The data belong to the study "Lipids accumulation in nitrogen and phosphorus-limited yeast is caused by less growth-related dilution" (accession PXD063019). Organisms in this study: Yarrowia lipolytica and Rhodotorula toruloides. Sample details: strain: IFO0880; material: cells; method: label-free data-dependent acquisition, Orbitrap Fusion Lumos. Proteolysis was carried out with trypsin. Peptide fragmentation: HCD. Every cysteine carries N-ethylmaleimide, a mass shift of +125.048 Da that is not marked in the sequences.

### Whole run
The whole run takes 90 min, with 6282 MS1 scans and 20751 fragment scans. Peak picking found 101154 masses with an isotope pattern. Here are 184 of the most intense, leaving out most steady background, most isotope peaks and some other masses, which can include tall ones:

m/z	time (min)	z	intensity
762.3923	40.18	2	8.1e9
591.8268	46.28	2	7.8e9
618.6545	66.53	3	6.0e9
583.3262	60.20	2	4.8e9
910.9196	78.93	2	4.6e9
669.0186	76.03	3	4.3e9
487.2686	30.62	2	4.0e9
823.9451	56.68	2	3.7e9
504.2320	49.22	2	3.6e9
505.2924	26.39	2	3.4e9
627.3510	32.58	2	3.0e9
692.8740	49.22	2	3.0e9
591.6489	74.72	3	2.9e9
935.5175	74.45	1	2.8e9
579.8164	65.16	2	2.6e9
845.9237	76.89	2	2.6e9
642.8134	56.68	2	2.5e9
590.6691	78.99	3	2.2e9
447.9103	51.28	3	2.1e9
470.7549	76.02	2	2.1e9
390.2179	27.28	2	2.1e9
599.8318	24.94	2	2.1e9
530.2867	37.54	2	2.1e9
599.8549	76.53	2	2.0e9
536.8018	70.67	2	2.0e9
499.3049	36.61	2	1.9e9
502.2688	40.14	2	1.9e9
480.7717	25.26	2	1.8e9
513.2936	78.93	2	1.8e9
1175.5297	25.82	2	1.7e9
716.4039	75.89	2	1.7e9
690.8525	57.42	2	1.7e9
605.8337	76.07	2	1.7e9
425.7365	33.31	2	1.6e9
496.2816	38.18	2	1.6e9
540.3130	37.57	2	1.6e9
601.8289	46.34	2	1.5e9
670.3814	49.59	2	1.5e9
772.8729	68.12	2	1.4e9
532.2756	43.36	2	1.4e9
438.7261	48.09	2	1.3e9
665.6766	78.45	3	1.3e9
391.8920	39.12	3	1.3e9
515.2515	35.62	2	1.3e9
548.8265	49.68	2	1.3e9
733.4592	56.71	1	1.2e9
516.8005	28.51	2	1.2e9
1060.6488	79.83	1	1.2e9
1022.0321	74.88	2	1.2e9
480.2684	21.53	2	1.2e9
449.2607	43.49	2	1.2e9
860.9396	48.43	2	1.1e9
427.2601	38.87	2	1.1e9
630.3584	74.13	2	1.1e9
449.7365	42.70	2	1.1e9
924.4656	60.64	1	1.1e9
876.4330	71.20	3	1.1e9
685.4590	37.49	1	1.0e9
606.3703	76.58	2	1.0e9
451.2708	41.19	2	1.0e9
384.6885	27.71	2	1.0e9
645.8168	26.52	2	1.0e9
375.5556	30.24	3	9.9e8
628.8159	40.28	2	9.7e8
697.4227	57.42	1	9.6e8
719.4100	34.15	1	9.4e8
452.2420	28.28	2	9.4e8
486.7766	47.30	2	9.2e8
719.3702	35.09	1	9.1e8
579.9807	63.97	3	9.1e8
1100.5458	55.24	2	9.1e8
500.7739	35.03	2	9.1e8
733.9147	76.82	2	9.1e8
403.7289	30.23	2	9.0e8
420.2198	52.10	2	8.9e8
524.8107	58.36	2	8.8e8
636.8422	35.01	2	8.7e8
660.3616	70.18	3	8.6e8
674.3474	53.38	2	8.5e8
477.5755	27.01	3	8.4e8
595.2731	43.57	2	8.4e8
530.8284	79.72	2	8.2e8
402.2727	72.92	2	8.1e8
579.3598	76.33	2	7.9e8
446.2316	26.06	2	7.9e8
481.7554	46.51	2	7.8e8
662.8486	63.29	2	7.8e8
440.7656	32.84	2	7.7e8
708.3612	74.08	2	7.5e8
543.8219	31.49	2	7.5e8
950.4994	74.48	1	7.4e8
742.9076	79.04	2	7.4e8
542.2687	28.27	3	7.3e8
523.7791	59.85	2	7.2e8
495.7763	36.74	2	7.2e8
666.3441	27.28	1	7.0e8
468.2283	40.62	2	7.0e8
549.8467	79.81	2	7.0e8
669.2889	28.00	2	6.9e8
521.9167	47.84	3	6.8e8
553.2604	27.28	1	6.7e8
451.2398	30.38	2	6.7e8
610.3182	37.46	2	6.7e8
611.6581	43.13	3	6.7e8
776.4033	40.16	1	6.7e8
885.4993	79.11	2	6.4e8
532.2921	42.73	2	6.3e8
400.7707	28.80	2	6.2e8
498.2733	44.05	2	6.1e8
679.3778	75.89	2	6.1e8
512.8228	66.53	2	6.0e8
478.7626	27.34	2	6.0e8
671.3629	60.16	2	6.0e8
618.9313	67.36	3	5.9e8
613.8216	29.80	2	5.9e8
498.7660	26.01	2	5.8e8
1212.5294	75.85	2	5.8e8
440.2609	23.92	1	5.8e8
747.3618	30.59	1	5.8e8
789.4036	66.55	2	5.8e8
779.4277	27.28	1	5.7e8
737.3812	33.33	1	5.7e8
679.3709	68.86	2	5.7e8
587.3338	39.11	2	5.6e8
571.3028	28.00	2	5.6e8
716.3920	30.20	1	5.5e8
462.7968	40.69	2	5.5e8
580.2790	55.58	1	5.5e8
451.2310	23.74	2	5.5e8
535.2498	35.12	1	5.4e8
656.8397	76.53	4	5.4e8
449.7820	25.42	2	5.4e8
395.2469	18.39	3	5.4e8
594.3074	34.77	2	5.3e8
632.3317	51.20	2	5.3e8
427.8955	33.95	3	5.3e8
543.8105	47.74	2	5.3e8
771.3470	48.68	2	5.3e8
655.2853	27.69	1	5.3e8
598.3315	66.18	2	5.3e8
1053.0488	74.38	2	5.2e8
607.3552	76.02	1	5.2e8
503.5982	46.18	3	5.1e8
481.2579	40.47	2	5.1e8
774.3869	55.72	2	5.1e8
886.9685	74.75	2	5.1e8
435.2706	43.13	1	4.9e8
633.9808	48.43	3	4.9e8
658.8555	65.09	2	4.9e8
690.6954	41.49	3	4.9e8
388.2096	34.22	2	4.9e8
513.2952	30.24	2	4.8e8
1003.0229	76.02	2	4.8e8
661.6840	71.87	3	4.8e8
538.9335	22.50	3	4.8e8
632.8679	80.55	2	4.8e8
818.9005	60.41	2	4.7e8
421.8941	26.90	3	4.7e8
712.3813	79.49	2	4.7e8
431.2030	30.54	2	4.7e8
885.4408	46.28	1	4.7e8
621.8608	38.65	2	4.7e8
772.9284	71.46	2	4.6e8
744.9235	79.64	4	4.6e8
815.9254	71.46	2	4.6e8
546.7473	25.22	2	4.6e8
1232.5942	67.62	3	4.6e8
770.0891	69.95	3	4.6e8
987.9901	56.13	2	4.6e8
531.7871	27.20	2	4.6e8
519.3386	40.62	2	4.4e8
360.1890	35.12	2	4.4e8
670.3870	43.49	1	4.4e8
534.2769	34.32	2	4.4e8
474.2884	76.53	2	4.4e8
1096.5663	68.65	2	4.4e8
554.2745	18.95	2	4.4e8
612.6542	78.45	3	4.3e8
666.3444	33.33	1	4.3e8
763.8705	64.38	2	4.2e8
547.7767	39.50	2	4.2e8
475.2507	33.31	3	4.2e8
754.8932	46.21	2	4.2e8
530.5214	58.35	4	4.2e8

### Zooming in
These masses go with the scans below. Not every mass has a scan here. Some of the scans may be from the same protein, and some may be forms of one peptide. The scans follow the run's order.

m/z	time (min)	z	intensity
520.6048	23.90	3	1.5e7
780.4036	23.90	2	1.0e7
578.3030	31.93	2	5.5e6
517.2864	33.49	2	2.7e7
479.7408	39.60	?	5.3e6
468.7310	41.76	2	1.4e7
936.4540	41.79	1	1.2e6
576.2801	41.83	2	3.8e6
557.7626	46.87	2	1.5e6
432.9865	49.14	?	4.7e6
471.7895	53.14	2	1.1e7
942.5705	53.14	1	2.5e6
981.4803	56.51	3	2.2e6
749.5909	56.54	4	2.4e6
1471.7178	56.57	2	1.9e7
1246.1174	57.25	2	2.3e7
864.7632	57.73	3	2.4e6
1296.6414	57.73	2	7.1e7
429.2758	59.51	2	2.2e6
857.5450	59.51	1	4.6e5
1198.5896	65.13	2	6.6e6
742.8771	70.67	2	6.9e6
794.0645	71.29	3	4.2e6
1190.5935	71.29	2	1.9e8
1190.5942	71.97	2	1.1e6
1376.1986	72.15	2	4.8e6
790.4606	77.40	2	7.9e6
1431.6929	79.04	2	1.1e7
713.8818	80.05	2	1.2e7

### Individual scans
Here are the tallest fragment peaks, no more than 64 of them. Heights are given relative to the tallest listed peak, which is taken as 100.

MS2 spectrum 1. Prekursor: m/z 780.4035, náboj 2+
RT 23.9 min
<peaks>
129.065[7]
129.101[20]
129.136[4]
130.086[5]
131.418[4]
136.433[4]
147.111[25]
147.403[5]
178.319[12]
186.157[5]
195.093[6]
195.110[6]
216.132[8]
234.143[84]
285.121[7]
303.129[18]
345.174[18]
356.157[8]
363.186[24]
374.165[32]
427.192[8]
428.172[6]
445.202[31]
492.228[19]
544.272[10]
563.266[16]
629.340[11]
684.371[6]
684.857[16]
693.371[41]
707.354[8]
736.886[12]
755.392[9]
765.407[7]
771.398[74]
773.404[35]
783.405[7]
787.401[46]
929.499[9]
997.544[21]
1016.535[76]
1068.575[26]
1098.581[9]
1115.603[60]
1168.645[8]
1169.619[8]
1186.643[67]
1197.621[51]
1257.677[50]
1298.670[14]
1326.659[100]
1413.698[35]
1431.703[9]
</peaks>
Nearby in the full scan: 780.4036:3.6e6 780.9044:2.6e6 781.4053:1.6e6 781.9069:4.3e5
Ion assignments:
147.11  y1 +K
234.14  y2 +S
363.19  y3 +E
492.23  y4 +E
563.27  y5 +A
773.40  y7 +PL
929.50  y8 +R
1016.54  y9 +S
1115.60  y10 +V
1186.64  y11 +A
1257.68  y12 +A
629.34  y12^2
693.37  y13^2 +Q
736.89  y14^2 +S
303.13  b3 +SSQ
374.17  b4 +A
445.20  b5 +A
544.27  b6 +V
787.40  b8 +SR
997.54  b10 +PL
1068.58  b11 +A
1197.62  b12 +E
1326.66  b13 +E
1413.70  b14 +S
707.35  b14^2
129.10  y1-18
130.09  y1-17
216.13  y2-18
345.17  y3-18
755.39  y7-18
1098.58  y10-17
1168.65  y11-18
1169.62  y11-17
684.37  y13-18^2
684.86  y13-17^2
285.12  b3-18
356.16  b4-18
427.19  b5-18
428.17  b5-17
1298.67  a13
771.40  parent-18^2
Sequence: SSQAAVSRPLAEESK
Reliability: very high, 99%
Protein: BY PROTMAP: gi|472587304|gb|EMS24803.1| G-patch and DUF1604 domain containing protein [Rhodosporidium toruloides NP11] gi|647401231|emb|CDR47326.1| RHTO0S14e02190g1_1 [Rhodosporidium toruloides] (FGENESH: predicted gene_2.591, A0A0K3CED7)

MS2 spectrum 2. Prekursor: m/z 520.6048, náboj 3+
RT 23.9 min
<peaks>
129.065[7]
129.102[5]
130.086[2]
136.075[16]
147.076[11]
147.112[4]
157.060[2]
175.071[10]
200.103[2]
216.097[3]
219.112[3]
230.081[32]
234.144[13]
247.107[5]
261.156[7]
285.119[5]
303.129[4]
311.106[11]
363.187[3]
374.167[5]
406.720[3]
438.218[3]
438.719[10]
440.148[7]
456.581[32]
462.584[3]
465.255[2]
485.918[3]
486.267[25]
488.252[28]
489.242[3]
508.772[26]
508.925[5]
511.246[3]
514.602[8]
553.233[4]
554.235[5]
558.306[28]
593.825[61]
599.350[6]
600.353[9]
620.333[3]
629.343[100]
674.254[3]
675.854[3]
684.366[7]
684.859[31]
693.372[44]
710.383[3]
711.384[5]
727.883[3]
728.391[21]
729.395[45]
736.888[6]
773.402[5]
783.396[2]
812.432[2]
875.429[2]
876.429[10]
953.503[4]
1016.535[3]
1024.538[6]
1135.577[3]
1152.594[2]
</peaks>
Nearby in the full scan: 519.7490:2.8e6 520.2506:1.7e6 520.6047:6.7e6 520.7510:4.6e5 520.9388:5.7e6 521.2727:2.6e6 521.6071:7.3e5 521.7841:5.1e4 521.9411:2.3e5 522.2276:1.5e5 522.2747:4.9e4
Same neutral mass as scan 1, in a different charge state and at about the same time. Shared peaks include that scan's y1, y2, y3, y7, y9, y12^2, y13^2 and y14^2.
Ion assignments:
147.11  y1 +K
234.14  y2 +S
363.19  y3 +E
773.40  y7
465.26  y8^2 +R
1016.54  y9 +S
508.77  y9^2
558.31  y10^2 +V
593.83  y11^2 +A
629.34  y12^2 +A
693.37  y13^2 +Q
462.58  y13^3
736.89  y14^2 +S
175.07  b2 +SS
303.13  b3 +Q
374.17  b4 +A
129.10  y1-18
130.09  y1-17
620.33  y12-18^2
684.37  y13-18^2
684.86  y13-17^2
727.88  y14-18^2
157.06  b2-18
285.12  b3-18
147.08  a2
514.60  parent-18^3
200.10  int QA
216.10  int SQ
Sequence: SSQAAVSRPLAEESK
Reliability: very high, 99%
Protein: BY PROTMAP: gi|472587304|gb|EMS24803.1| G-patch and DUF1604 domain containing protein [Rhodosporidium toruloides NP11] gi|647401231|emb|CDR47326.1| RHTO0S14e02190g1_1 [Rhodosporidium toruloides] (FGENESH: predicted gene_2.591, A0A0K3CED7)
Likely also present: YM[Oxidation]ELPQGGK/2 at m/z 519.75, with y3 261.16, b2 311.11, b3 440.15, y5 486.27, b4 553.23, y6 599.35, y7 728.39, y8 875.43

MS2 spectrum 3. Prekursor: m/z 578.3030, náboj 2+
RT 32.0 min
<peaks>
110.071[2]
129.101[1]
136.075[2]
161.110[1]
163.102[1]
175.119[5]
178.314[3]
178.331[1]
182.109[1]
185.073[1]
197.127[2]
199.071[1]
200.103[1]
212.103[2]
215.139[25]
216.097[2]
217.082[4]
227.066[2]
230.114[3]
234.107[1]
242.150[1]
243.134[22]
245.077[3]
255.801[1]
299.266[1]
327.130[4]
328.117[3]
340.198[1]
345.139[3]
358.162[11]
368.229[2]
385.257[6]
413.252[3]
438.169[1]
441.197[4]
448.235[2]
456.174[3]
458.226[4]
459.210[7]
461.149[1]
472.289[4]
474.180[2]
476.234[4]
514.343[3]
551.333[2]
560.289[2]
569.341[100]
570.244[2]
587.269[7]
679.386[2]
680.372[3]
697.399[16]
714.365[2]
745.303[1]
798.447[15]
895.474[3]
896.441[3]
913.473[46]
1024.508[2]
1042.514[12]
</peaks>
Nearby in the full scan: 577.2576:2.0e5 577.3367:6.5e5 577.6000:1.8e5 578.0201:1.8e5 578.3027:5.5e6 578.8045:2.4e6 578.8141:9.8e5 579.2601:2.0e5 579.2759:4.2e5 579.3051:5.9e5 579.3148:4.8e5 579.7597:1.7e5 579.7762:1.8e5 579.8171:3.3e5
Ion assignments:
175.12  y1 +R
385.26  y3 +PI
472.29  y4 +S
569.34  y5 +P
697.40  y6 +Q
798.45  y7 +T
913.47  y8 +D
1042.51  y9 +E
243.13  b2 +LE
358.16  b3 +D
459.21  b4 +T
587.27  b5 +Q
368.23  y3-17
551.33  y5-18
679.39  y6-18
680.37  y6-17
340.20  y6-18^2
895.47  y8-18
896.44  y8-17
448.24  y8-18^2
1024.51  y9-18
441.20  b4-18
570.24  b5-17
215.14  a2
199.07  int DT-18
212.10  int TQ-18
217.08  int DT
227.07  int ED-18
230.11  int TQ
245.08  int ED
327.13  int DTQ-18
345.14  int DTQ
474.18  int EDTQ
Sequence: LEDTQPSPIR
Reliability: very high, 99%
Protein: Ubiquitin-conjugating enzyme/RWD-like protein (AAT19DRAFT_12547, A0A2T0AGJ0)

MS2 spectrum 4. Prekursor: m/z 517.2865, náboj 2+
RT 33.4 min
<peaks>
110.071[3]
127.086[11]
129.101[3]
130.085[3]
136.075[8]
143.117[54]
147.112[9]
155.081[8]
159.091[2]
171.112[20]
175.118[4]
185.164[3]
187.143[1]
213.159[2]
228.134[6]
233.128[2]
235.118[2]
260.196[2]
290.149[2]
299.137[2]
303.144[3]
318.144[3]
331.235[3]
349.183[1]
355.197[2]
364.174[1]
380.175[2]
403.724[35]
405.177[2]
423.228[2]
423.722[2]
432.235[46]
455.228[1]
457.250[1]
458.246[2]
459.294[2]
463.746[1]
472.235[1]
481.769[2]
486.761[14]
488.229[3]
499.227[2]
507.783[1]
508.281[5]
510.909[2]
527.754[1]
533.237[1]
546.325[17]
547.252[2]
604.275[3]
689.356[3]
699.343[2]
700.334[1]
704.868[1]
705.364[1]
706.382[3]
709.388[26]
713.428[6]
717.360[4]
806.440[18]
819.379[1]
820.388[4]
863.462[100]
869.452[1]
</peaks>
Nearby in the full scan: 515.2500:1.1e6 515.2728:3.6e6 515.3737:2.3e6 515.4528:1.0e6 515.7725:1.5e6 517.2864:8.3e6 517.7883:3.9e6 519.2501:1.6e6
Ion assignments:
147.11  y1 +K
260.20  y2 +I
331.24  y3 +A
459.29  y4 +Q
546.33  y5 +S
709.39  y6 +Y
355.20  y6^2
806.44  y7 +P
403.72  y7^2
863.46  y8 +G
432.24  y8^2
481.77  y9^2 +V
171.11  b2 +AV
228.13  b3 +G
129.10  y1-18
130.09  y1-17
423.23  y8-18^2
423.72  y8-17^2
869.45  b9-18
143.12  a2
508.28  parent-18^2
127.09  int GP-28
155.08  int GP
318.14  int GPY
405.18  int GPYS
547.25  int PYSQA
136.08  immonium Y
Sequence: AVGPYSQAIK
Reliability: very high, 99%
Protein: RHTO0S09e04808g1_1 (RHTO0S_09e04808g, A0A061B9C0)

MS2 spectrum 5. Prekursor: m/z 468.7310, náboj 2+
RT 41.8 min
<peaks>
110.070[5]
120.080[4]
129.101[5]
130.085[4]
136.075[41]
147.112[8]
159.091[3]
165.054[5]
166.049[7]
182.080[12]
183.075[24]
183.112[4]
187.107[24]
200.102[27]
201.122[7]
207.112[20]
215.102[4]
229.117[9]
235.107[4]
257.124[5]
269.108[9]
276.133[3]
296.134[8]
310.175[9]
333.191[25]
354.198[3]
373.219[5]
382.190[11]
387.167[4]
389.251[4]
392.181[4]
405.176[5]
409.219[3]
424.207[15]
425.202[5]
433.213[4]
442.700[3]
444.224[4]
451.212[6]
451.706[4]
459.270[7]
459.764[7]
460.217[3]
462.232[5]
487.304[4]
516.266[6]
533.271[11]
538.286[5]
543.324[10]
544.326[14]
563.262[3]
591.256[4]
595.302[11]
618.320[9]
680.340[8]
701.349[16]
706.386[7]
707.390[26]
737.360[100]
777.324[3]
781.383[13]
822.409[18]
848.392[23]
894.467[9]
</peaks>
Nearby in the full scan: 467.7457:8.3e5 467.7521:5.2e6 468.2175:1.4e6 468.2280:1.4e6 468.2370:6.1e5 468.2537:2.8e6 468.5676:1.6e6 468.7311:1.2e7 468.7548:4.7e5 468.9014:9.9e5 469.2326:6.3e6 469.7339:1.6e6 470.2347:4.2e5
Ion assignments:
147.11  y1 +K
333.19  y2 +W
462.23  y3 +E
533.27  y4 +A
680.34  y5 +F
737.36  y6 +G
433.21  y7^2 +Q
200.10  b2 +AQ
257.12  b3 +G
129.10  y1-18
130.09  y1-17
444.22  y3-18
848.39  y7-17
424.21  y7-18^2
183.08  b2-17
387.17  b4-17
460.22  parent-17^2
276.13  int GFA
405.18  int GFAE
120.08  immonium F
159.09  immonium W
Sequence: AQGFAEWK
Reliability: very high, 99%
Protein: Putative microtubule-associated protein (FGENESH: predicted gene_9.470, A0A0K3CJZ6)
Likely also present: LDYGITPR/2 at m/z 467.75, with b2 229.12, y3 373.22, b3 392.18, y5 543.32, y6 706.39

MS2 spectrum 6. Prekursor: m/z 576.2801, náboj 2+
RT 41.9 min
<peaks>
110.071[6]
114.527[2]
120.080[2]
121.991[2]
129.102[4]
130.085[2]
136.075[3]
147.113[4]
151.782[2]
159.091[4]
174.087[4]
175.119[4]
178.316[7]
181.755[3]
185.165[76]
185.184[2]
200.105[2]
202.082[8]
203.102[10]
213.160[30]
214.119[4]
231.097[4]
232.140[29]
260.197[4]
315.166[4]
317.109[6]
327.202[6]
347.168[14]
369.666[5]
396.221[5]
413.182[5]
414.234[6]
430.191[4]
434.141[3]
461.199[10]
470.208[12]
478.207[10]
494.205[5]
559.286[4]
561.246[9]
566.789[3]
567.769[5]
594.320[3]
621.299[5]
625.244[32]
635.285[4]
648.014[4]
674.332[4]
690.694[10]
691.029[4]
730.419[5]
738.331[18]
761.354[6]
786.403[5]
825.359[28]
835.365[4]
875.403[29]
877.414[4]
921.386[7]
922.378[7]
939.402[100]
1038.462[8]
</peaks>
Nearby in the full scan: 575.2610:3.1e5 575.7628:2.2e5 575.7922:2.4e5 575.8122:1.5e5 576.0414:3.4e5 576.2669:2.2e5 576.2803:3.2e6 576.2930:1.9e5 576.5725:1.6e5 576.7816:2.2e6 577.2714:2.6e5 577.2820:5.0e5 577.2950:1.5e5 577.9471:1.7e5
Ion assignments: nothing assigned
Sequence: no peptide assigned

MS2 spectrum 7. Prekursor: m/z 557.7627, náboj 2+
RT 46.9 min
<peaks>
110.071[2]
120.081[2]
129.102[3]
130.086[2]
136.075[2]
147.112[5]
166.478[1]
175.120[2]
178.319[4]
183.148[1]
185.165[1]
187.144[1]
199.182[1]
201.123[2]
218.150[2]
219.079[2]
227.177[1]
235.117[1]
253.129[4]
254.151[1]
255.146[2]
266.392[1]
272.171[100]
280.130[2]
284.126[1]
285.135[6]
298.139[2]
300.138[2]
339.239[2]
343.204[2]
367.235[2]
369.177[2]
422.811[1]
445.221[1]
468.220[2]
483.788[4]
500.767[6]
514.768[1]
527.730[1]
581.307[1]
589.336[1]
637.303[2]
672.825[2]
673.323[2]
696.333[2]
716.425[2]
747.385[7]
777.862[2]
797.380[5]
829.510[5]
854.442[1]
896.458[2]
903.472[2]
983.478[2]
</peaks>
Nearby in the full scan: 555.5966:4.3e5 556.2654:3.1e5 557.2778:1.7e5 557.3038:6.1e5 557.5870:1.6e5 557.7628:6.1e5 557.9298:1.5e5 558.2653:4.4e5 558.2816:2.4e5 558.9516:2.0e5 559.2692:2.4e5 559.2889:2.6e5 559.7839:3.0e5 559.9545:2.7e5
Ion assignments:
253.13  y2 +PH
468.22  y5 +SGA
581.31  y6 +L
696.33  y7 +D
797.38  y8 +T
896.46  y9 +V
983.48  y10 +S
219.08  b2 +MS
300.14  b3-18
110.07  immonium H
Sequence: MSVTDLSGAPH
Reliability: high, 90%
Protein: Laccase (AAT19DRAFT_9364, A0A2T0A206)

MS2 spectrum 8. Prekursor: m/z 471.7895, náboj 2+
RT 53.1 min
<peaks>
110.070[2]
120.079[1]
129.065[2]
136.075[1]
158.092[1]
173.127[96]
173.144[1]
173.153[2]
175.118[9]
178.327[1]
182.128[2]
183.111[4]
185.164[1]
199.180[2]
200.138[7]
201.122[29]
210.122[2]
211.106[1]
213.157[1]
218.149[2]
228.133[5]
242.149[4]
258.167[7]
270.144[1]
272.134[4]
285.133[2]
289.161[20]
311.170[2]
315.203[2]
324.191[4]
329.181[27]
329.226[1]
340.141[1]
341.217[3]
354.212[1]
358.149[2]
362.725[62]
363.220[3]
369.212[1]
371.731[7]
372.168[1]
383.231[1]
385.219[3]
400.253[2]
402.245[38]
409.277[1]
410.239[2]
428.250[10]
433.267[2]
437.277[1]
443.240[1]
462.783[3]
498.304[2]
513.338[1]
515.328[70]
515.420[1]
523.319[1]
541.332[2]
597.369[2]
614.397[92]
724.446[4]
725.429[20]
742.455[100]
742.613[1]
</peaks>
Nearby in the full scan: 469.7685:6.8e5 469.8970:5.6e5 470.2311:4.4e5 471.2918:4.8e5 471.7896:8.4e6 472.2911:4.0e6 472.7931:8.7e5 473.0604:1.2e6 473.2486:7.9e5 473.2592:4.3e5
Ion assignments:
175.12  y1 +R
289.16  y2 +N
402.25  y3 +L
515.33  y4 +L
258.17  y4^2
614.40  y5 +V
742.46  y6 +Q
371.73  y6^2
201.12  b2 +SL
329.18  b3 +Q
428.25  b4 +V
541.33  b5 +L
158.09  y1-17
272.13  y2-17
385.22  y3-17
498.30  y4-17
597.37  y5-17
725.43  y6-17
363.22  y6-17^2
183.11  b2-18
311.17  b3-18
410.24  b4-18
523.32  b5-18
173.13  a2
400.25  a4
513.34  a5
462.78  parent-18^2
185.16  int VL-28
200.14  int QV-28
213.16  int VL
228.13  int QV
242.15  int LQ
341.22  int LQV
Sequence: SLQVLLNR
Reliability: very high, 99%
Protein: Putative microtubule-associated protein (FGENESH: predicted gene_9.470, A0A0K3CJZ6)

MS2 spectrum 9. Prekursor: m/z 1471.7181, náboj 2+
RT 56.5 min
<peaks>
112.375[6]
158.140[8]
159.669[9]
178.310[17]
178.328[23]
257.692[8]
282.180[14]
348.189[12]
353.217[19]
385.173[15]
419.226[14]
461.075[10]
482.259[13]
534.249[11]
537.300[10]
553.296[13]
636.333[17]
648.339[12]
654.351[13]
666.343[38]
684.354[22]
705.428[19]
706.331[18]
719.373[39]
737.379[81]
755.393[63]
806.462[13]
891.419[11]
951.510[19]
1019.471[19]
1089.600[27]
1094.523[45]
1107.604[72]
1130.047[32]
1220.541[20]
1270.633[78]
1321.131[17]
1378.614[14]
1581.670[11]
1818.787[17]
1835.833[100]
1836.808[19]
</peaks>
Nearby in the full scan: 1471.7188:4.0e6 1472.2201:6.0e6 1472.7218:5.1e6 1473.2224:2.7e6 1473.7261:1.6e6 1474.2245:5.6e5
Ion assignments:
348.19  y3 +NSK
419.23  y4 +A
534.25  y5 +D
706.33  y7 +AT
891.42  y9 +NA
1019.47  y11 +GA
1220.54  y13 +SN
1378.61  y15 +SA
1835.83  y20
1094.52  y24^2
1130.05  y25^2 +A
1270.63  y28^2 +PLA
1321.13  y29^2 +T
684.35  b7
755.39  b8 +A
951.51  b10 +PV
1107.60  b12 +GV
1818.79  y20-17
385.17  b4-18
666.34  b7-18
737.38  b8-18
1089.60  b12-18
282.18  int PLA
353.22  int PLAA
Sequence: EATTPLAAPVGVPASTTSASNGANAATDANSK
Reliability: high, 90%
Protein: Putative phospholipid binding protein (FGENESH: predicted gene_8.412, A0A0K3CNE2)

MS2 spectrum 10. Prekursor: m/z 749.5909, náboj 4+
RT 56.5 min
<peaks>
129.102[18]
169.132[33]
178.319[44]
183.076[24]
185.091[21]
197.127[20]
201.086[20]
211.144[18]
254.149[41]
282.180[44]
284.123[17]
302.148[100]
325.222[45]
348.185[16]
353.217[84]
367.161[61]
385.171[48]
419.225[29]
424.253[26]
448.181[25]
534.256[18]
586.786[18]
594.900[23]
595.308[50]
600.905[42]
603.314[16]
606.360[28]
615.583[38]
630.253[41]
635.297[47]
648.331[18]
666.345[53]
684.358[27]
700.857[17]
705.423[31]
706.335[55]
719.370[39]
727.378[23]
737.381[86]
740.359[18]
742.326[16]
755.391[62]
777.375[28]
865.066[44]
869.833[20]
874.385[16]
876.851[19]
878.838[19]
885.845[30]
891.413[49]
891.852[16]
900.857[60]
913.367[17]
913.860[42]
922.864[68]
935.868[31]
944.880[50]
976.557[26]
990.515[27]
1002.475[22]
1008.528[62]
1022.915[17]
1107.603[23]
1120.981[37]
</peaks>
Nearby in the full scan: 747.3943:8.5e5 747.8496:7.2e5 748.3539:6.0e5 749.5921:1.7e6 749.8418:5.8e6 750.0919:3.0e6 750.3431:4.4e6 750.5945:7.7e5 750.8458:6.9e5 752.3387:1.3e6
Ion assignments: nothing assigned
Sequence: not identified

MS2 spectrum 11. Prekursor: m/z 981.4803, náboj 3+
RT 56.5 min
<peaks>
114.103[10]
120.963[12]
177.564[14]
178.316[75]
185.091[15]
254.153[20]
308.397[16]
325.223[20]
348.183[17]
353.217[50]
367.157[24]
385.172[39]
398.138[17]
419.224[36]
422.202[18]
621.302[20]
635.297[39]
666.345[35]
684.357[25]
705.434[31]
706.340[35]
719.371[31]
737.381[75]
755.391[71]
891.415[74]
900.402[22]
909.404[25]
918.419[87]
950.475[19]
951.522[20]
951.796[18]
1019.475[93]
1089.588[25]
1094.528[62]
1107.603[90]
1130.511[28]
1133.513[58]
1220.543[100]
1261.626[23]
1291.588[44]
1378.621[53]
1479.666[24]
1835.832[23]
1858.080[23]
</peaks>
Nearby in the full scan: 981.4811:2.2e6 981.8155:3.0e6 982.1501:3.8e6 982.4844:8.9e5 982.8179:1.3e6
The same neutral mass as scan 9, in a different charge state and at about the same time. Recurring here: that scan's y4, y7, y9, y11, y13, y15, y20 and y24^2.
Ion assignments:
348.18  y3 +NSK
419.22  y4 +A
635.30  y6 +TD
706.34  y7 +A
891.42  y9 +NA
1019.48  y11 +GA
1133.51  y12 +N
1220.54  y13 +S
1291.59  y14 +A
1378.62  y15 +S
1479.67  y16 +T
1835.83  y20
918.42  y20^2
1094.53  y24^2
684.36  b7
755.39  b8 +A
951.52  b10 +PV
1107.60  b12 +GV
1261.63  y28-18^2
385.17  b4-18
666.35  b7-18
737.38  b8-18
1089.59  b12-18
353.22  int PLAA
Sequence: EATTPLAAPVGVPASTTSASNGANAATDANSK
Reliability: high, 90%
Protein: Putative phospholipid binding protein (FGENESH: predicted gene_8.412, A0A0K3CNE2)

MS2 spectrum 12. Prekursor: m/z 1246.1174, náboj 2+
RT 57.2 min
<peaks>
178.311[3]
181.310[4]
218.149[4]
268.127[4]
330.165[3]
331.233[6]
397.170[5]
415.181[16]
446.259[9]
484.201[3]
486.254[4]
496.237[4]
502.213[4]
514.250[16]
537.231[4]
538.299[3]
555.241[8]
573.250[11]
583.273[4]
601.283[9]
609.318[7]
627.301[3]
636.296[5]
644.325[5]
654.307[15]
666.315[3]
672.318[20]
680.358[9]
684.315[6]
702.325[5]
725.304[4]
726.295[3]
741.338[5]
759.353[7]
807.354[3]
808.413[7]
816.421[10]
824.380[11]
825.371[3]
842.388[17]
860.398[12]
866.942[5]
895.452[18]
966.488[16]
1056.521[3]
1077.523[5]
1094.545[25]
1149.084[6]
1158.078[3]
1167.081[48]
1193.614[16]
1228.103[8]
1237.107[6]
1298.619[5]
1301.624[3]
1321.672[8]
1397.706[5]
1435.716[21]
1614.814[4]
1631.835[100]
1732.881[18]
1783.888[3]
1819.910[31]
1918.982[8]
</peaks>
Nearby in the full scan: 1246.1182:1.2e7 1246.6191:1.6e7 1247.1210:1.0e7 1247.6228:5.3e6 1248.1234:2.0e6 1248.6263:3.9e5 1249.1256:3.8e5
Ion assignments:
218.15  y2 +AK
331.23  y3 +L
446.26  y4 +D
609.32  y5 +Y
680.36  y6 +A
808.41  y7 +Q
895.45  y8 +S
966.49  y9 +A
1094.55  y10 +Q
1193.61  y11 +V
1321.67  y12 +Q
1435.72  y13 +N
1631.84  y15 +PV
816.42  y15^2
1732.88  y16 +T
866.94  y16^2
1819.91  y17 +S
1918.98  y18 +V
1167.08  y22^2
573.25  b6
672.32  b7 +V
759.35  b8 +S
860.40  b9 +T
1056.52  b11 +PV
1298.62  b13 +NQ
1077.52  y10-17
1614.81  y15-17
1158.08  y22-18^2
555.24  b6-18
654.31  b7-18
741.34  b8-18
842.39  b9-18
644.33  a7
1237.11  parent-18^2
330.17  int TEV
415.18  int PSTE
514.25  int PSTEV
538.30  int PVNQV
601.28  int PSTEVS
Sequence: ASPSTEVSTPVNQVQASQAYDLAK
Reliability: very high, 99%
Protein: NADH-ubiquinone oxidoreductase 20 kDa subunit (AAT19DRAFT_8699, A0A2T0AHZ3)

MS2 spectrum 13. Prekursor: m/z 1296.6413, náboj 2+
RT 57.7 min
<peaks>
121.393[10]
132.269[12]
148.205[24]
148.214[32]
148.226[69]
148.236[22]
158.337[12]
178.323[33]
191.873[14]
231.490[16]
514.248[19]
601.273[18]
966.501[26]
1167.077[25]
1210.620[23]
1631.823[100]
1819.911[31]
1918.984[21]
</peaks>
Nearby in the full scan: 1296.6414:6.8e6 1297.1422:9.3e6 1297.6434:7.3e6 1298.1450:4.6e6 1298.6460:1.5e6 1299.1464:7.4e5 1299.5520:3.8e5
Relative to scan 12, this peptide measures about 101.05 Da heavier. Recurring here: that scan's y9, y15, y17, y18 and y22^2.
Ion assignments:
966.50  y9
1631.82  y15
1819.91  y17 +ST
1918.98  y18 +V
1167.08  y22^2
1210.62  y23^2 +S
514.25  int PSTEV
Sequence: TASPSTEVSTPVNQVQASQAYDLAK
Reliability: high, 90%
Protein: NADH-ubiquinone oxidoreductase 20 kDa subunit (AAT19DRAFT_8699, A0A2T0AHZ3)

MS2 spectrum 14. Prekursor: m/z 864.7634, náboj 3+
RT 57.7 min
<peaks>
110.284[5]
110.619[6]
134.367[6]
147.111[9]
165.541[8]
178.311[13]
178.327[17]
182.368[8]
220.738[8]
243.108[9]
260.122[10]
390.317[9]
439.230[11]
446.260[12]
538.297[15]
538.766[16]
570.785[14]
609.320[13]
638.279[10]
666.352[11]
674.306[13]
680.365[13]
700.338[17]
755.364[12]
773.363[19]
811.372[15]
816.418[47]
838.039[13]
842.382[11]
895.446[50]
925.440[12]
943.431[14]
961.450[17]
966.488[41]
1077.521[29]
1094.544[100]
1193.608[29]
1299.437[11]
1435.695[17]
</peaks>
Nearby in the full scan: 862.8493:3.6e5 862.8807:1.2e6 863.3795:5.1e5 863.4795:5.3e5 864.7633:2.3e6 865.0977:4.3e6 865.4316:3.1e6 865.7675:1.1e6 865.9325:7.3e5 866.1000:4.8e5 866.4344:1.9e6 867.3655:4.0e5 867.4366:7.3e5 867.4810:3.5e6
Relative to scan 12, the neutral mass is about 101.05 Da heavier. Recurring here: scan 12's y5, y6, y8, y9, y10, y11, y13 and y15^2. Shifted by that mass: scan 12's b6 to 674.31 (b7 here), b7 to 773.36 (b8 here), b9 to 961.45 (b10 here).
Ion assignments:
147.11  y1 +K
446.26  y4 +DLA
609.32  y5 +Y
680.37  y6 +A
895.45  y8 +SQ
966.49  y9 +A
1094.54  y10 +Q
1193.61  y11 +V
1435.70  y13 +NQ
816.42  y15^2 +PV
260.12  b3 +TAS
674.31  b7
773.36  b8 +V
961.45  b10 +ST
439.23  y8-18^2
1077.52  y10-17
538.77  y10-18^2
755.36  b8-18
842.38  b9-18
943.43  b10-18
243.11  int NQ
538.30  int PVNQV
666.35  int PVNQVQ
Sequence: TASPSTEVSTPVNQVQASQAYDLAK
Reliability: very high, 99%
Protein: NADH-ubiquinone oxidoreductase 20 kDa subunit (AAT19DRAFT_8699, A0A2T0AHZ3)

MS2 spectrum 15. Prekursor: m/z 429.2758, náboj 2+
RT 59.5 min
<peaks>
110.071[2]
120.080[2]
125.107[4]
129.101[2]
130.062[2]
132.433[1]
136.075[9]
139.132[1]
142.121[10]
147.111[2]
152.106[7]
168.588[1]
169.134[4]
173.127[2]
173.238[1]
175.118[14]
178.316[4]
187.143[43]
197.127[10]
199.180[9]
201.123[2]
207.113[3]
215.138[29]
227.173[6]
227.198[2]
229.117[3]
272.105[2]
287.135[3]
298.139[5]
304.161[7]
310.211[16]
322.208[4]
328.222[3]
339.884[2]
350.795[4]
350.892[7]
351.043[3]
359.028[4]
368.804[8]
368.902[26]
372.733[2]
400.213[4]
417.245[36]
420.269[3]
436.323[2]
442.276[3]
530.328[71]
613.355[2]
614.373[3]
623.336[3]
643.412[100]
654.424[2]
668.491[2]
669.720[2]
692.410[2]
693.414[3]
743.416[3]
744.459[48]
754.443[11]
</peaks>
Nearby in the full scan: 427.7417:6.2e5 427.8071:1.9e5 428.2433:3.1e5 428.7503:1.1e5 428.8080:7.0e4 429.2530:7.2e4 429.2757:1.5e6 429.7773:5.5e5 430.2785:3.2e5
Ion assignments:
175.12  y1 +R
304.16  y2 +E
417.25  y3 +L
530.33  y4 +L
643.41  y5 +I
322.21  y5^2
744.46  y6 +T
372.73  y6^2
215.14  b2 +LT
328.22  b3 +I
287.14  y2-17
197.13  b2-18
310.21  b3-18
187.14  a2
420.27  parent-18^2
199.18  int IL-28
227.17  int IL
Sequence: LTILLER
Reliability: very high, 98%
Protein: Putative phospholipid binding protein (FGENESH: predicted gene_8.412, A0A0K3CNE2)

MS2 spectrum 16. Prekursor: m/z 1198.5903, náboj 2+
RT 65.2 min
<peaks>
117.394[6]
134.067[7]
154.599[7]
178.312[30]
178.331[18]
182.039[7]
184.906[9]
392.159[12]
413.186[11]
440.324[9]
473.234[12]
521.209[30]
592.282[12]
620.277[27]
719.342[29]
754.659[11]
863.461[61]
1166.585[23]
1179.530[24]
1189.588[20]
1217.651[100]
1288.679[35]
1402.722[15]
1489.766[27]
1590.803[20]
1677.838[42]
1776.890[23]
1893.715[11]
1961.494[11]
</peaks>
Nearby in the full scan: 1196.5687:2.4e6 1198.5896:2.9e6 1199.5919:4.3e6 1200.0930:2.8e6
Ion assignments:
863.46  y8
1217.65  y12
1288.68  y13 +A
1402.72  y14 +N
1489.77  y15 +S
1590.80  y16 +T
1677.84  y17 +S
1776.89  y18 +V
392.16  b3 +M[Oxidation]PF
521.21  b4 +E
620.28  b5 +V
719.34  b6 +V
1179.53  b11
592.28  a5
1166.59  parent-64^2
1189.59  parent-18^2
473.23  int PFEV
Sequence: M[Oxidation]PFEVVSTSNAPSAVGPYSQAIK
Reliability: high, 90%
Protein: RHTO0S09e04808g1_1 (RHTO0S_09e04808g, A0A061B9C0)

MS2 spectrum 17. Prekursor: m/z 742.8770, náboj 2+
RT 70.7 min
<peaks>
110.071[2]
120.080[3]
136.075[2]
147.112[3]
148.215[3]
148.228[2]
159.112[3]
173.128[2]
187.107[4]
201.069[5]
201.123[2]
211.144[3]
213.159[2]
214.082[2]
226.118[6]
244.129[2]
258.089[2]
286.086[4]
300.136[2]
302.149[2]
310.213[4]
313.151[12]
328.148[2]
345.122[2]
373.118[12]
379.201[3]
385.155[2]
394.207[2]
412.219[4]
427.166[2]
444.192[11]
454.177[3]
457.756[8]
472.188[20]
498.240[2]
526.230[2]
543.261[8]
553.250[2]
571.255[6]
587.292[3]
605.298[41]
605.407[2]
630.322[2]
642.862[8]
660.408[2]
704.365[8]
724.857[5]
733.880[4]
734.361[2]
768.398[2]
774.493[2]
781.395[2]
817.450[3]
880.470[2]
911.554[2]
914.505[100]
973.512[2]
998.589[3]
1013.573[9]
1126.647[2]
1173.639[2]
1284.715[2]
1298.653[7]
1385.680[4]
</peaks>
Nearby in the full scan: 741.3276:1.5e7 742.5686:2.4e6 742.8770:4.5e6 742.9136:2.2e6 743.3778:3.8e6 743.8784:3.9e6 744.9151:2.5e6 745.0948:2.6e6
Ion assignments:
147.11  y1 +K
379.20  y3 +TM
605.30  y5 +PE
704.37  y6 +V
817.45  y7 +L
914.51  y8 +P
457.76  y8^2
1013.57  y9 +V
1298.65  y11 +GC
1385.68  y12 +S
187.11  b2 +VS
244.13  b3 +G
472.19  b4 +C
571.26  b5 +V
781.40  b7 +PL
880.47  b8 +V
587.29  y5-18
226.12  b3-18
454.18  b4-18
553.25  b5-18
159.11  a2
444.19  a4
543.26  a5
733.88  parent-18^2
734.36  parent-17^2
211.14  int PL
213.16  int LV
258.09  int GC-28
286.09  int GC
310.21  int VPL
328.15  int PET
373.12  int SGC
385.16  int GCV
Sequence: VSGCVPLVPETMK
Reliability: very high, 99%
Protein: RHTO0S09e04808g1_1 (RHTO0S_09e04808g, A0A061B9C0)

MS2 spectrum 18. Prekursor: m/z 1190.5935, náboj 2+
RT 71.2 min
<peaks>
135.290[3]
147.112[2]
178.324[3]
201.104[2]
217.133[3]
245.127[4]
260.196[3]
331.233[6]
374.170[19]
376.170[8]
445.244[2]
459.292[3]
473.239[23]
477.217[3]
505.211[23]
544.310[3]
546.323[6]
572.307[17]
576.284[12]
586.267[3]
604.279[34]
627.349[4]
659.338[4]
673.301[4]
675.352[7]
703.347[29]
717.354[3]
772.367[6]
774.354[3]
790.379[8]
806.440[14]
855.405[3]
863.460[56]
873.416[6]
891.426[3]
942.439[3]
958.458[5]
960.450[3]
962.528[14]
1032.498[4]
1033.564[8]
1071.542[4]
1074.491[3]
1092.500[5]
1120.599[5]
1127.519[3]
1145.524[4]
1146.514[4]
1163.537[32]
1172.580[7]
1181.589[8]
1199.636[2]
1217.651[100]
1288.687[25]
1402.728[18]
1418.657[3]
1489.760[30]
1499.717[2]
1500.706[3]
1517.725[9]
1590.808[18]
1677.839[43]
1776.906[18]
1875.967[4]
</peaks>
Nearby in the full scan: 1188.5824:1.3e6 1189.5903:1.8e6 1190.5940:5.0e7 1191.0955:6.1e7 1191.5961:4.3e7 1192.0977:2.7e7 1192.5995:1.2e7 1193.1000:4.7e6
Compared with scan 16, the neutral mass is about 15.99 Da lighter. Shared peaks include that scan's y8, y12, y13, y14, y15, y16, y17 and y18. Moved by the same mass: scan 16's b3 to 376.17, b4 to 505.21, b5 to 604.28, b6 to 703.35, b11 to 1163.54.
Ion assignments:
147.11  y1 +K
260.20  y2 +I
331.23  y3 +A
459.29  y4 +Q
546.32  y5 +S
806.44  y7 +PY
863.46  y8 +G
962.53  y9 +V
1033.56  y10 +A
1120.60  y11 +S
1217.65  y12 +P
1288.69  y13 +A
1402.73  y14 +N
1489.76  y15 +S
1590.81  y16 +T
1677.84  y17 +S
1776.91  y18 +V
1875.97  y19 +V
376.17  b3 +MPF
505.21  b4 +E
604.28  b5 +V
703.35  b6 +V
790.38  b7 +S
891.43  b8 +T
1092.50  b10 +SN
1163.54  b11 +A
1418.66  b14 +PSA
1517.73  b15 +V
1199.64  y12-18
586.27  b5-18
772.37  b7-18
873.42  b8-18
960.45  b9-18
1074.49  b10-18
1145.52  b11-18
1146.51  b11-17
1499.72  b15-18
1500.71  b15-17
201.10  a2
477.22  a4
576.28  a5
675.35  a6
1181.59  parent-18^2
217.13  int PF-28
245.13  int PF
374.17  int PFE
473.24  int PFEV
572.31  int PFEVV
659.34  int PFEVVS
Sequence: MPFEVVSTSNAPSAVGPYSQAIK
Reliability: very high, 98%
Protein: RHTO0S09e04808g1_1 (RHTO0S_09e04808g, A0A061B9C0)

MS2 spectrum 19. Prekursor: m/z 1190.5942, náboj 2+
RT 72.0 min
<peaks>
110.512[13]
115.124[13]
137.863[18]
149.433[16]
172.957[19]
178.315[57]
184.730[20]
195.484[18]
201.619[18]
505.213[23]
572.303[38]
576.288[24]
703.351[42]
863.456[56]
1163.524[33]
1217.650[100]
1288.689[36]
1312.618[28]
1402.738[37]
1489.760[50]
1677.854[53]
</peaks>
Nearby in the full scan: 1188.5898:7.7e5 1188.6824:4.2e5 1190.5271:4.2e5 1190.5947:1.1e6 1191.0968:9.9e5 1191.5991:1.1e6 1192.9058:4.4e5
The same precursor as scan 18. Recurring here: scan 18's b6, b11, y8, y12, y13, y14, y15 and y17.
Ion assignments:
863.46  y8
1217.65  y12
1288.69  y13 +A
1402.74  y14 +N
1489.76  y15 +S
1677.85  y17 +ST
505.21  b4
703.35  b6 +VV
1163.52  b11
Sequence: MPFEVVSTSNAPSAVGPYSQAIK
Reliability: high, 90%
Protein: RHTO0S09e04808g1_1 (RHTO0S_09e04808g, A0A061B9C0)

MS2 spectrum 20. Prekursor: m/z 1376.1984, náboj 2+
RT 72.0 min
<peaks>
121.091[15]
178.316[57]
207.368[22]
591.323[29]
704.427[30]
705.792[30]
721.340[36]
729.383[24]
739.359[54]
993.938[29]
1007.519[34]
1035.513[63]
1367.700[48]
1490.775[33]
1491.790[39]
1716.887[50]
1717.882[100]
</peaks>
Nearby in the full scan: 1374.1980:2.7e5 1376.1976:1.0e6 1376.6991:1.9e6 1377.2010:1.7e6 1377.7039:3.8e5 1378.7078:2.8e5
Ion assignments:
591.32  y5
704.43  y6 +I
1490.78  y14
1716.89  y16 +PE
739.36  b8
1035.51  b11 +PAQ
721.34  b8-18
1007.52  a11
1367.70  parent-17^2
1491.79  y14 M+1
1717.88  y16 M+1
Sequence: SPAPVESAPAQPEPETSATTVITETLK
Reliability: low, 60%
Protein: Putative phospholipid binding protein (FGENESH: predicted gene_8.412, A0A0K3CNE2), if the peptide is right

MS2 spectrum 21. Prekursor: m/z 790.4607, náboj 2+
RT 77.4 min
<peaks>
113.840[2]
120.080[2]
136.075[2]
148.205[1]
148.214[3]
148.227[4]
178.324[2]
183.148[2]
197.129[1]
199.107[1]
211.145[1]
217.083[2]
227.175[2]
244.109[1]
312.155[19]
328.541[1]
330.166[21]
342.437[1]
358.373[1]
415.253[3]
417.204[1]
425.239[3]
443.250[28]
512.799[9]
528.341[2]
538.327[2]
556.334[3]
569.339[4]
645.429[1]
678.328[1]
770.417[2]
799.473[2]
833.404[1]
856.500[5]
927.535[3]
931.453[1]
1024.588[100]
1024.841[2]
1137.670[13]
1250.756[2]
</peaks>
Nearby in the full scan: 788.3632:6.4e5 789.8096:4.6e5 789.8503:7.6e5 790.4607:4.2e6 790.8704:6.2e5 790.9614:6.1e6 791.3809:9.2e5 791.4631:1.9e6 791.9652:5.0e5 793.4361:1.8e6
Ion assignments:
799.47  y8
856.50  y9 +G
927.54  y10 +A
1024.59  y11 +P
512.80  y11^2
1137.67  y12 +I
569.34  y12^2
1250.76  y13 +I
217.08  b2 +DT
330.17  b3 +I
443.25  b4 +I
556.33  b5 +I
312.16  b3-18
425.24  b4-18
538.33  b5-18
415.25  a4
528.34  a5
183.15  int IP-28
211.15  int IP
227.18  int II
Sequence: DTIIIPAGGAVNLAVR
Reliability: high, 90%
Protein: Laccase (AAT19DRAFT_9364, A0A2T0A206)

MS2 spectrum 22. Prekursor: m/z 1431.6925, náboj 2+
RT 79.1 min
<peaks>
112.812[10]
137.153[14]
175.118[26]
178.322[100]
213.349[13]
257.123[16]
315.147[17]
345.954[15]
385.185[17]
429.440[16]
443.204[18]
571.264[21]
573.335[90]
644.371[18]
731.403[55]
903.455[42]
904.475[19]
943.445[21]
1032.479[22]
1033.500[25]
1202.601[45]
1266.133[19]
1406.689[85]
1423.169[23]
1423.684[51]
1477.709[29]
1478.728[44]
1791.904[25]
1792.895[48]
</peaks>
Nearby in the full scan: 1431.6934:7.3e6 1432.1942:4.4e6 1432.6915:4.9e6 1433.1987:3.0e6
Ion assignments:
175.12  y1 +R
573.34  y5
644.37  y6 +A
731.40  y7 +S
903.46  y9 +GD
1032.48  y10 +E
1202.60  y12 +GI
1406.69  y14 +GF
1477.71  y15 +A
1791.90  y19
315.15  b2 +WQ
443.20  b3 +Q
571.26  b4 +Q
943.45  b7 +QLM
1266.13  y25-17^2
1423.17  parent-17^2
257.12  int QQ
385.19  int QQQ
1792.90  y19 M+1
Sequence: WQQQQLMQGGSLAGFGIEGDSAPTSLR
Reliability: very high, 99%
Protein: Putative phospholipid binding protein (FGENESH: predicted gene_8.412, A0A0K3CNE2)

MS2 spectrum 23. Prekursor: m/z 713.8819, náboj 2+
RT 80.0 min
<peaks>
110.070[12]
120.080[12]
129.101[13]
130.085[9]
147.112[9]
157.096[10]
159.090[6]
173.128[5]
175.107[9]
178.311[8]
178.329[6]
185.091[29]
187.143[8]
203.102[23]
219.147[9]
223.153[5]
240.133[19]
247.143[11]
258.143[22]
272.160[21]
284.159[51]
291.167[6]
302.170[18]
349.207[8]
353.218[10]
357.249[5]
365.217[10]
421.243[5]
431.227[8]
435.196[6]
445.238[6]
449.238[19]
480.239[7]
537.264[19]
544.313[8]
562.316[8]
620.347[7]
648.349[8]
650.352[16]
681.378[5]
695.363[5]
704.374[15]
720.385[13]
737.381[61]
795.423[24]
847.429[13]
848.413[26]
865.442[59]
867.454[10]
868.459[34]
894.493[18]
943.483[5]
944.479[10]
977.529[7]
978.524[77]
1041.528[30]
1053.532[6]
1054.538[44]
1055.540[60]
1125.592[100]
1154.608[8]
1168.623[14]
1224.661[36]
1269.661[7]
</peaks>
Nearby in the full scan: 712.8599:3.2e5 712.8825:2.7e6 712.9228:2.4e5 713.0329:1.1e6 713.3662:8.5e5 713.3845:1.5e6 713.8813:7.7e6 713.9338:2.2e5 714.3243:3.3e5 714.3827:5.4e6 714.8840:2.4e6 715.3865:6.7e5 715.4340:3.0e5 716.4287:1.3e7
Ion assignments:
147.11  y1 +K
365.22  y3 +FA
480.24  y4 +D
537.26  y5 +G
650.35  y6 +L
737.38  y7 +S
865.44  y8 +Q
978.52  y9 +L
1125.59  y10 +F
1224.66  y11 +V
203.10  b2 +TT
302.17  b3 +V
449.24  b4 +F
562.32  b5 +L
129.10  y1-18
130.09  y1-17
847.43  y8-18
848.41  y8-17
185.09  b2-18
284.16  b3-18
431.23  b4-18
544.31  b5-18
175.11  a2
421.24  a4
219.15  int VF-28
247.14  int VF
120.08  immonium F
Sequence: TTVFLQSLGDFAK
Reliability: very high, 99%
Protein: RHTO0S09e04808g1_1 (RHTO0S_09e04808g, A0A061B9C0)
Likely also present: GVTLWFTGLSASGK/2 at m/z 712.38, with b2 157.10, b3 258.14, y3 291.17, b6 704.37, y8 720.39, y9 867.45, y10 1053.53

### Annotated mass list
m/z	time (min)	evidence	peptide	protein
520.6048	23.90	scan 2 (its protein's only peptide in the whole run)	SSQAAVSRPLAEESK	BY PROTMAP: gi|472587304|gb|EMS24803.1| G-patch and DUF1604 domain containing protein [Rhodosporidium toruloides NP11] gi|647401231|emb|CDR47326.1| RHTO0S14e02190g1_1 [Rhodosporidium toruloides] (A0A0K3CED7) (rests on one peptide)
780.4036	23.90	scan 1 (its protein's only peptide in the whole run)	SSQAAVSRPLAEESK	BY PROTMAP: gi|472587304|gb|EMS24803.1| G-patch and DUF1604 domain containing protein [Rhodosporidium toruloides NP11] gi|647401231|emb|CDR47326.1| RHTO0S14e02190g1_1 [Rhodosporidium toruloides] (A0A0K3CED7) (rests on one peptide)
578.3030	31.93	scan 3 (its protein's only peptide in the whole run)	LEDTQPSPIR	Ubiquitin-conjugating enzyme/RWD-like protein (A0A2T0AGJ0) (rests on one peptide)
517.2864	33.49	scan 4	AVGPYSQAIK	RHTO0S09e04808g1_1 (A0A061B9C0)
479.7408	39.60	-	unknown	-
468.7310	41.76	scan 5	AQGFAEWK	Putative microtubule-associated protein (A0A0K3CJZ6)
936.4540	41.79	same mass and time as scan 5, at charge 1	AQGFAEWK	Putative microtubule-associated protein (A0A0K3CJZ6)
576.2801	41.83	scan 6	unknown	-
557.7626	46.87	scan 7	MSVTDLSGAPH	Laccase (A0A2T0A206)
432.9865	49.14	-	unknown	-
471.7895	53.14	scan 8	SLQVLLNR	Putative microtubule-associated protein (A0A0K3CJZ6)
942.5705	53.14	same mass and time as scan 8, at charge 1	SLQVLLNR	Putative microtubule-associated protein (A0A0K3CJZ6)
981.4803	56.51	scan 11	EATTPLAAPVGVPASTTSASNGANAATDANSK	Putative phospholipid binding protein (A0A0K3CNE2)
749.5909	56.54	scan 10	unknown	-
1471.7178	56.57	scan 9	EATTPLAAPVGVPASTTSASNGANAATDANSK	Putative phospholipid binding protein (A0A0K3CNE2)
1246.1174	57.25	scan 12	ASPSTEVSTPVNQVQASQAYDLAK	NADH-ubiquinone oxidoreductase 20 kDa subunit (A0A2T0AHZ3)
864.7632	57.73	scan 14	TASPSTEVSTPVNQVQASQAYDLAK	NADH-ubiquinone oxidoreductase 20 kDa subunit (A0A2T0AHZ3)
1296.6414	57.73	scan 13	TASPSTEVSTPVNQVQASQAYDLAK	NADH-ubiquinone oxidoreductase 20 kDa subunit (A0A2T0AHZ3)
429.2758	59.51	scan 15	LTILLER	Putative phospholipid binding protein (A0A0K3CNE2)
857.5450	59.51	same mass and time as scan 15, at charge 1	LTILLER	Putative phospholipid binding protein (A0A0K3CNE2)
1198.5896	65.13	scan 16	M[Oxidation]PFEVVSTSNAPSAVGPYSQAIK	RHTO0S09e04808g1_1 (A0A061B9C0)
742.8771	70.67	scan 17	VSGCVPLVPETMK	RHTO0S09e04808g1_1 (A0A061B9C0)
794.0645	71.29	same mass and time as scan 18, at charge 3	MPFEVVSTSNAPSAVGPYSQAIK	RHTO0S09e04808g1_1 (A0A061B9C0)
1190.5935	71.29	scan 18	MPFEVVSTSNAPSAVGPYSQAIK	RHTO0S09e04808g1_1 (A0A061B9C0)
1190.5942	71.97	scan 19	MPFEVVSTSNAPSAVGPYSQAIK	RHTO0S09e04808g1_1 (A0A061B9C0)
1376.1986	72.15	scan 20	SPAPVESAPAQPEPETSATTVITETLK (uncertain)	Putative phospholipid binding protein (A0A0K3CNE2), if the peptide is right
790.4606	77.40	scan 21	DTIIIPAGGAVNLAVR	Laccase (A0A2T0A206)
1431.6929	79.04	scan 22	WQQQQLMQGGSLAGFGIEGDSAPTSLR	Putative phospholipid binding protein (A0A0K3CNE2)
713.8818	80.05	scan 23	TTVFLQSLGDFAK	RHTO0S09e04808g1_1 (A0A061B9C0)

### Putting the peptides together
- Scans 4, 16, 17, 18, 19 and 23: 4 peptides of RHTO0S09e04808g1_1 (RHTO0S_09e04808g, A0A061B9C0). These scans cover residues 1-23, 30-42 and 76-88 of its 128 residues.
- Scans 5 and 8: 2 peptides of Putative microtubule-associated protein (FGENESH: predicted gene_9.470, A0A0K3CJZ6). These scans cover residues 82-89 and 332-339 of its 1046 residues.
- Scans 7 and 21: 2 peptides of Laccase (AAT19DRAFT_9364, A0A2T0A206). These scans cover residues 464-479 and 540-550 of its 633 residues.
- Scans 9, 11, 15 and 22: 3 peptides of Putative phospholipid binding protein (FGENESH: predicted gene_8.412, A0A0K3CNE2). These scans cover residues 724-750, 1191-1222 and 1335-1341 of its 1354 residues. Scan 20 may belong here too.
- Scans 12, 13 and 14: 2 peptides of NADH-ubiquinone oxidoreductase 20 kDa subunit (AAT19DRAFT_8699, A0A2T0AHZ3). These scans cover residues 79-103 of its 409 residues.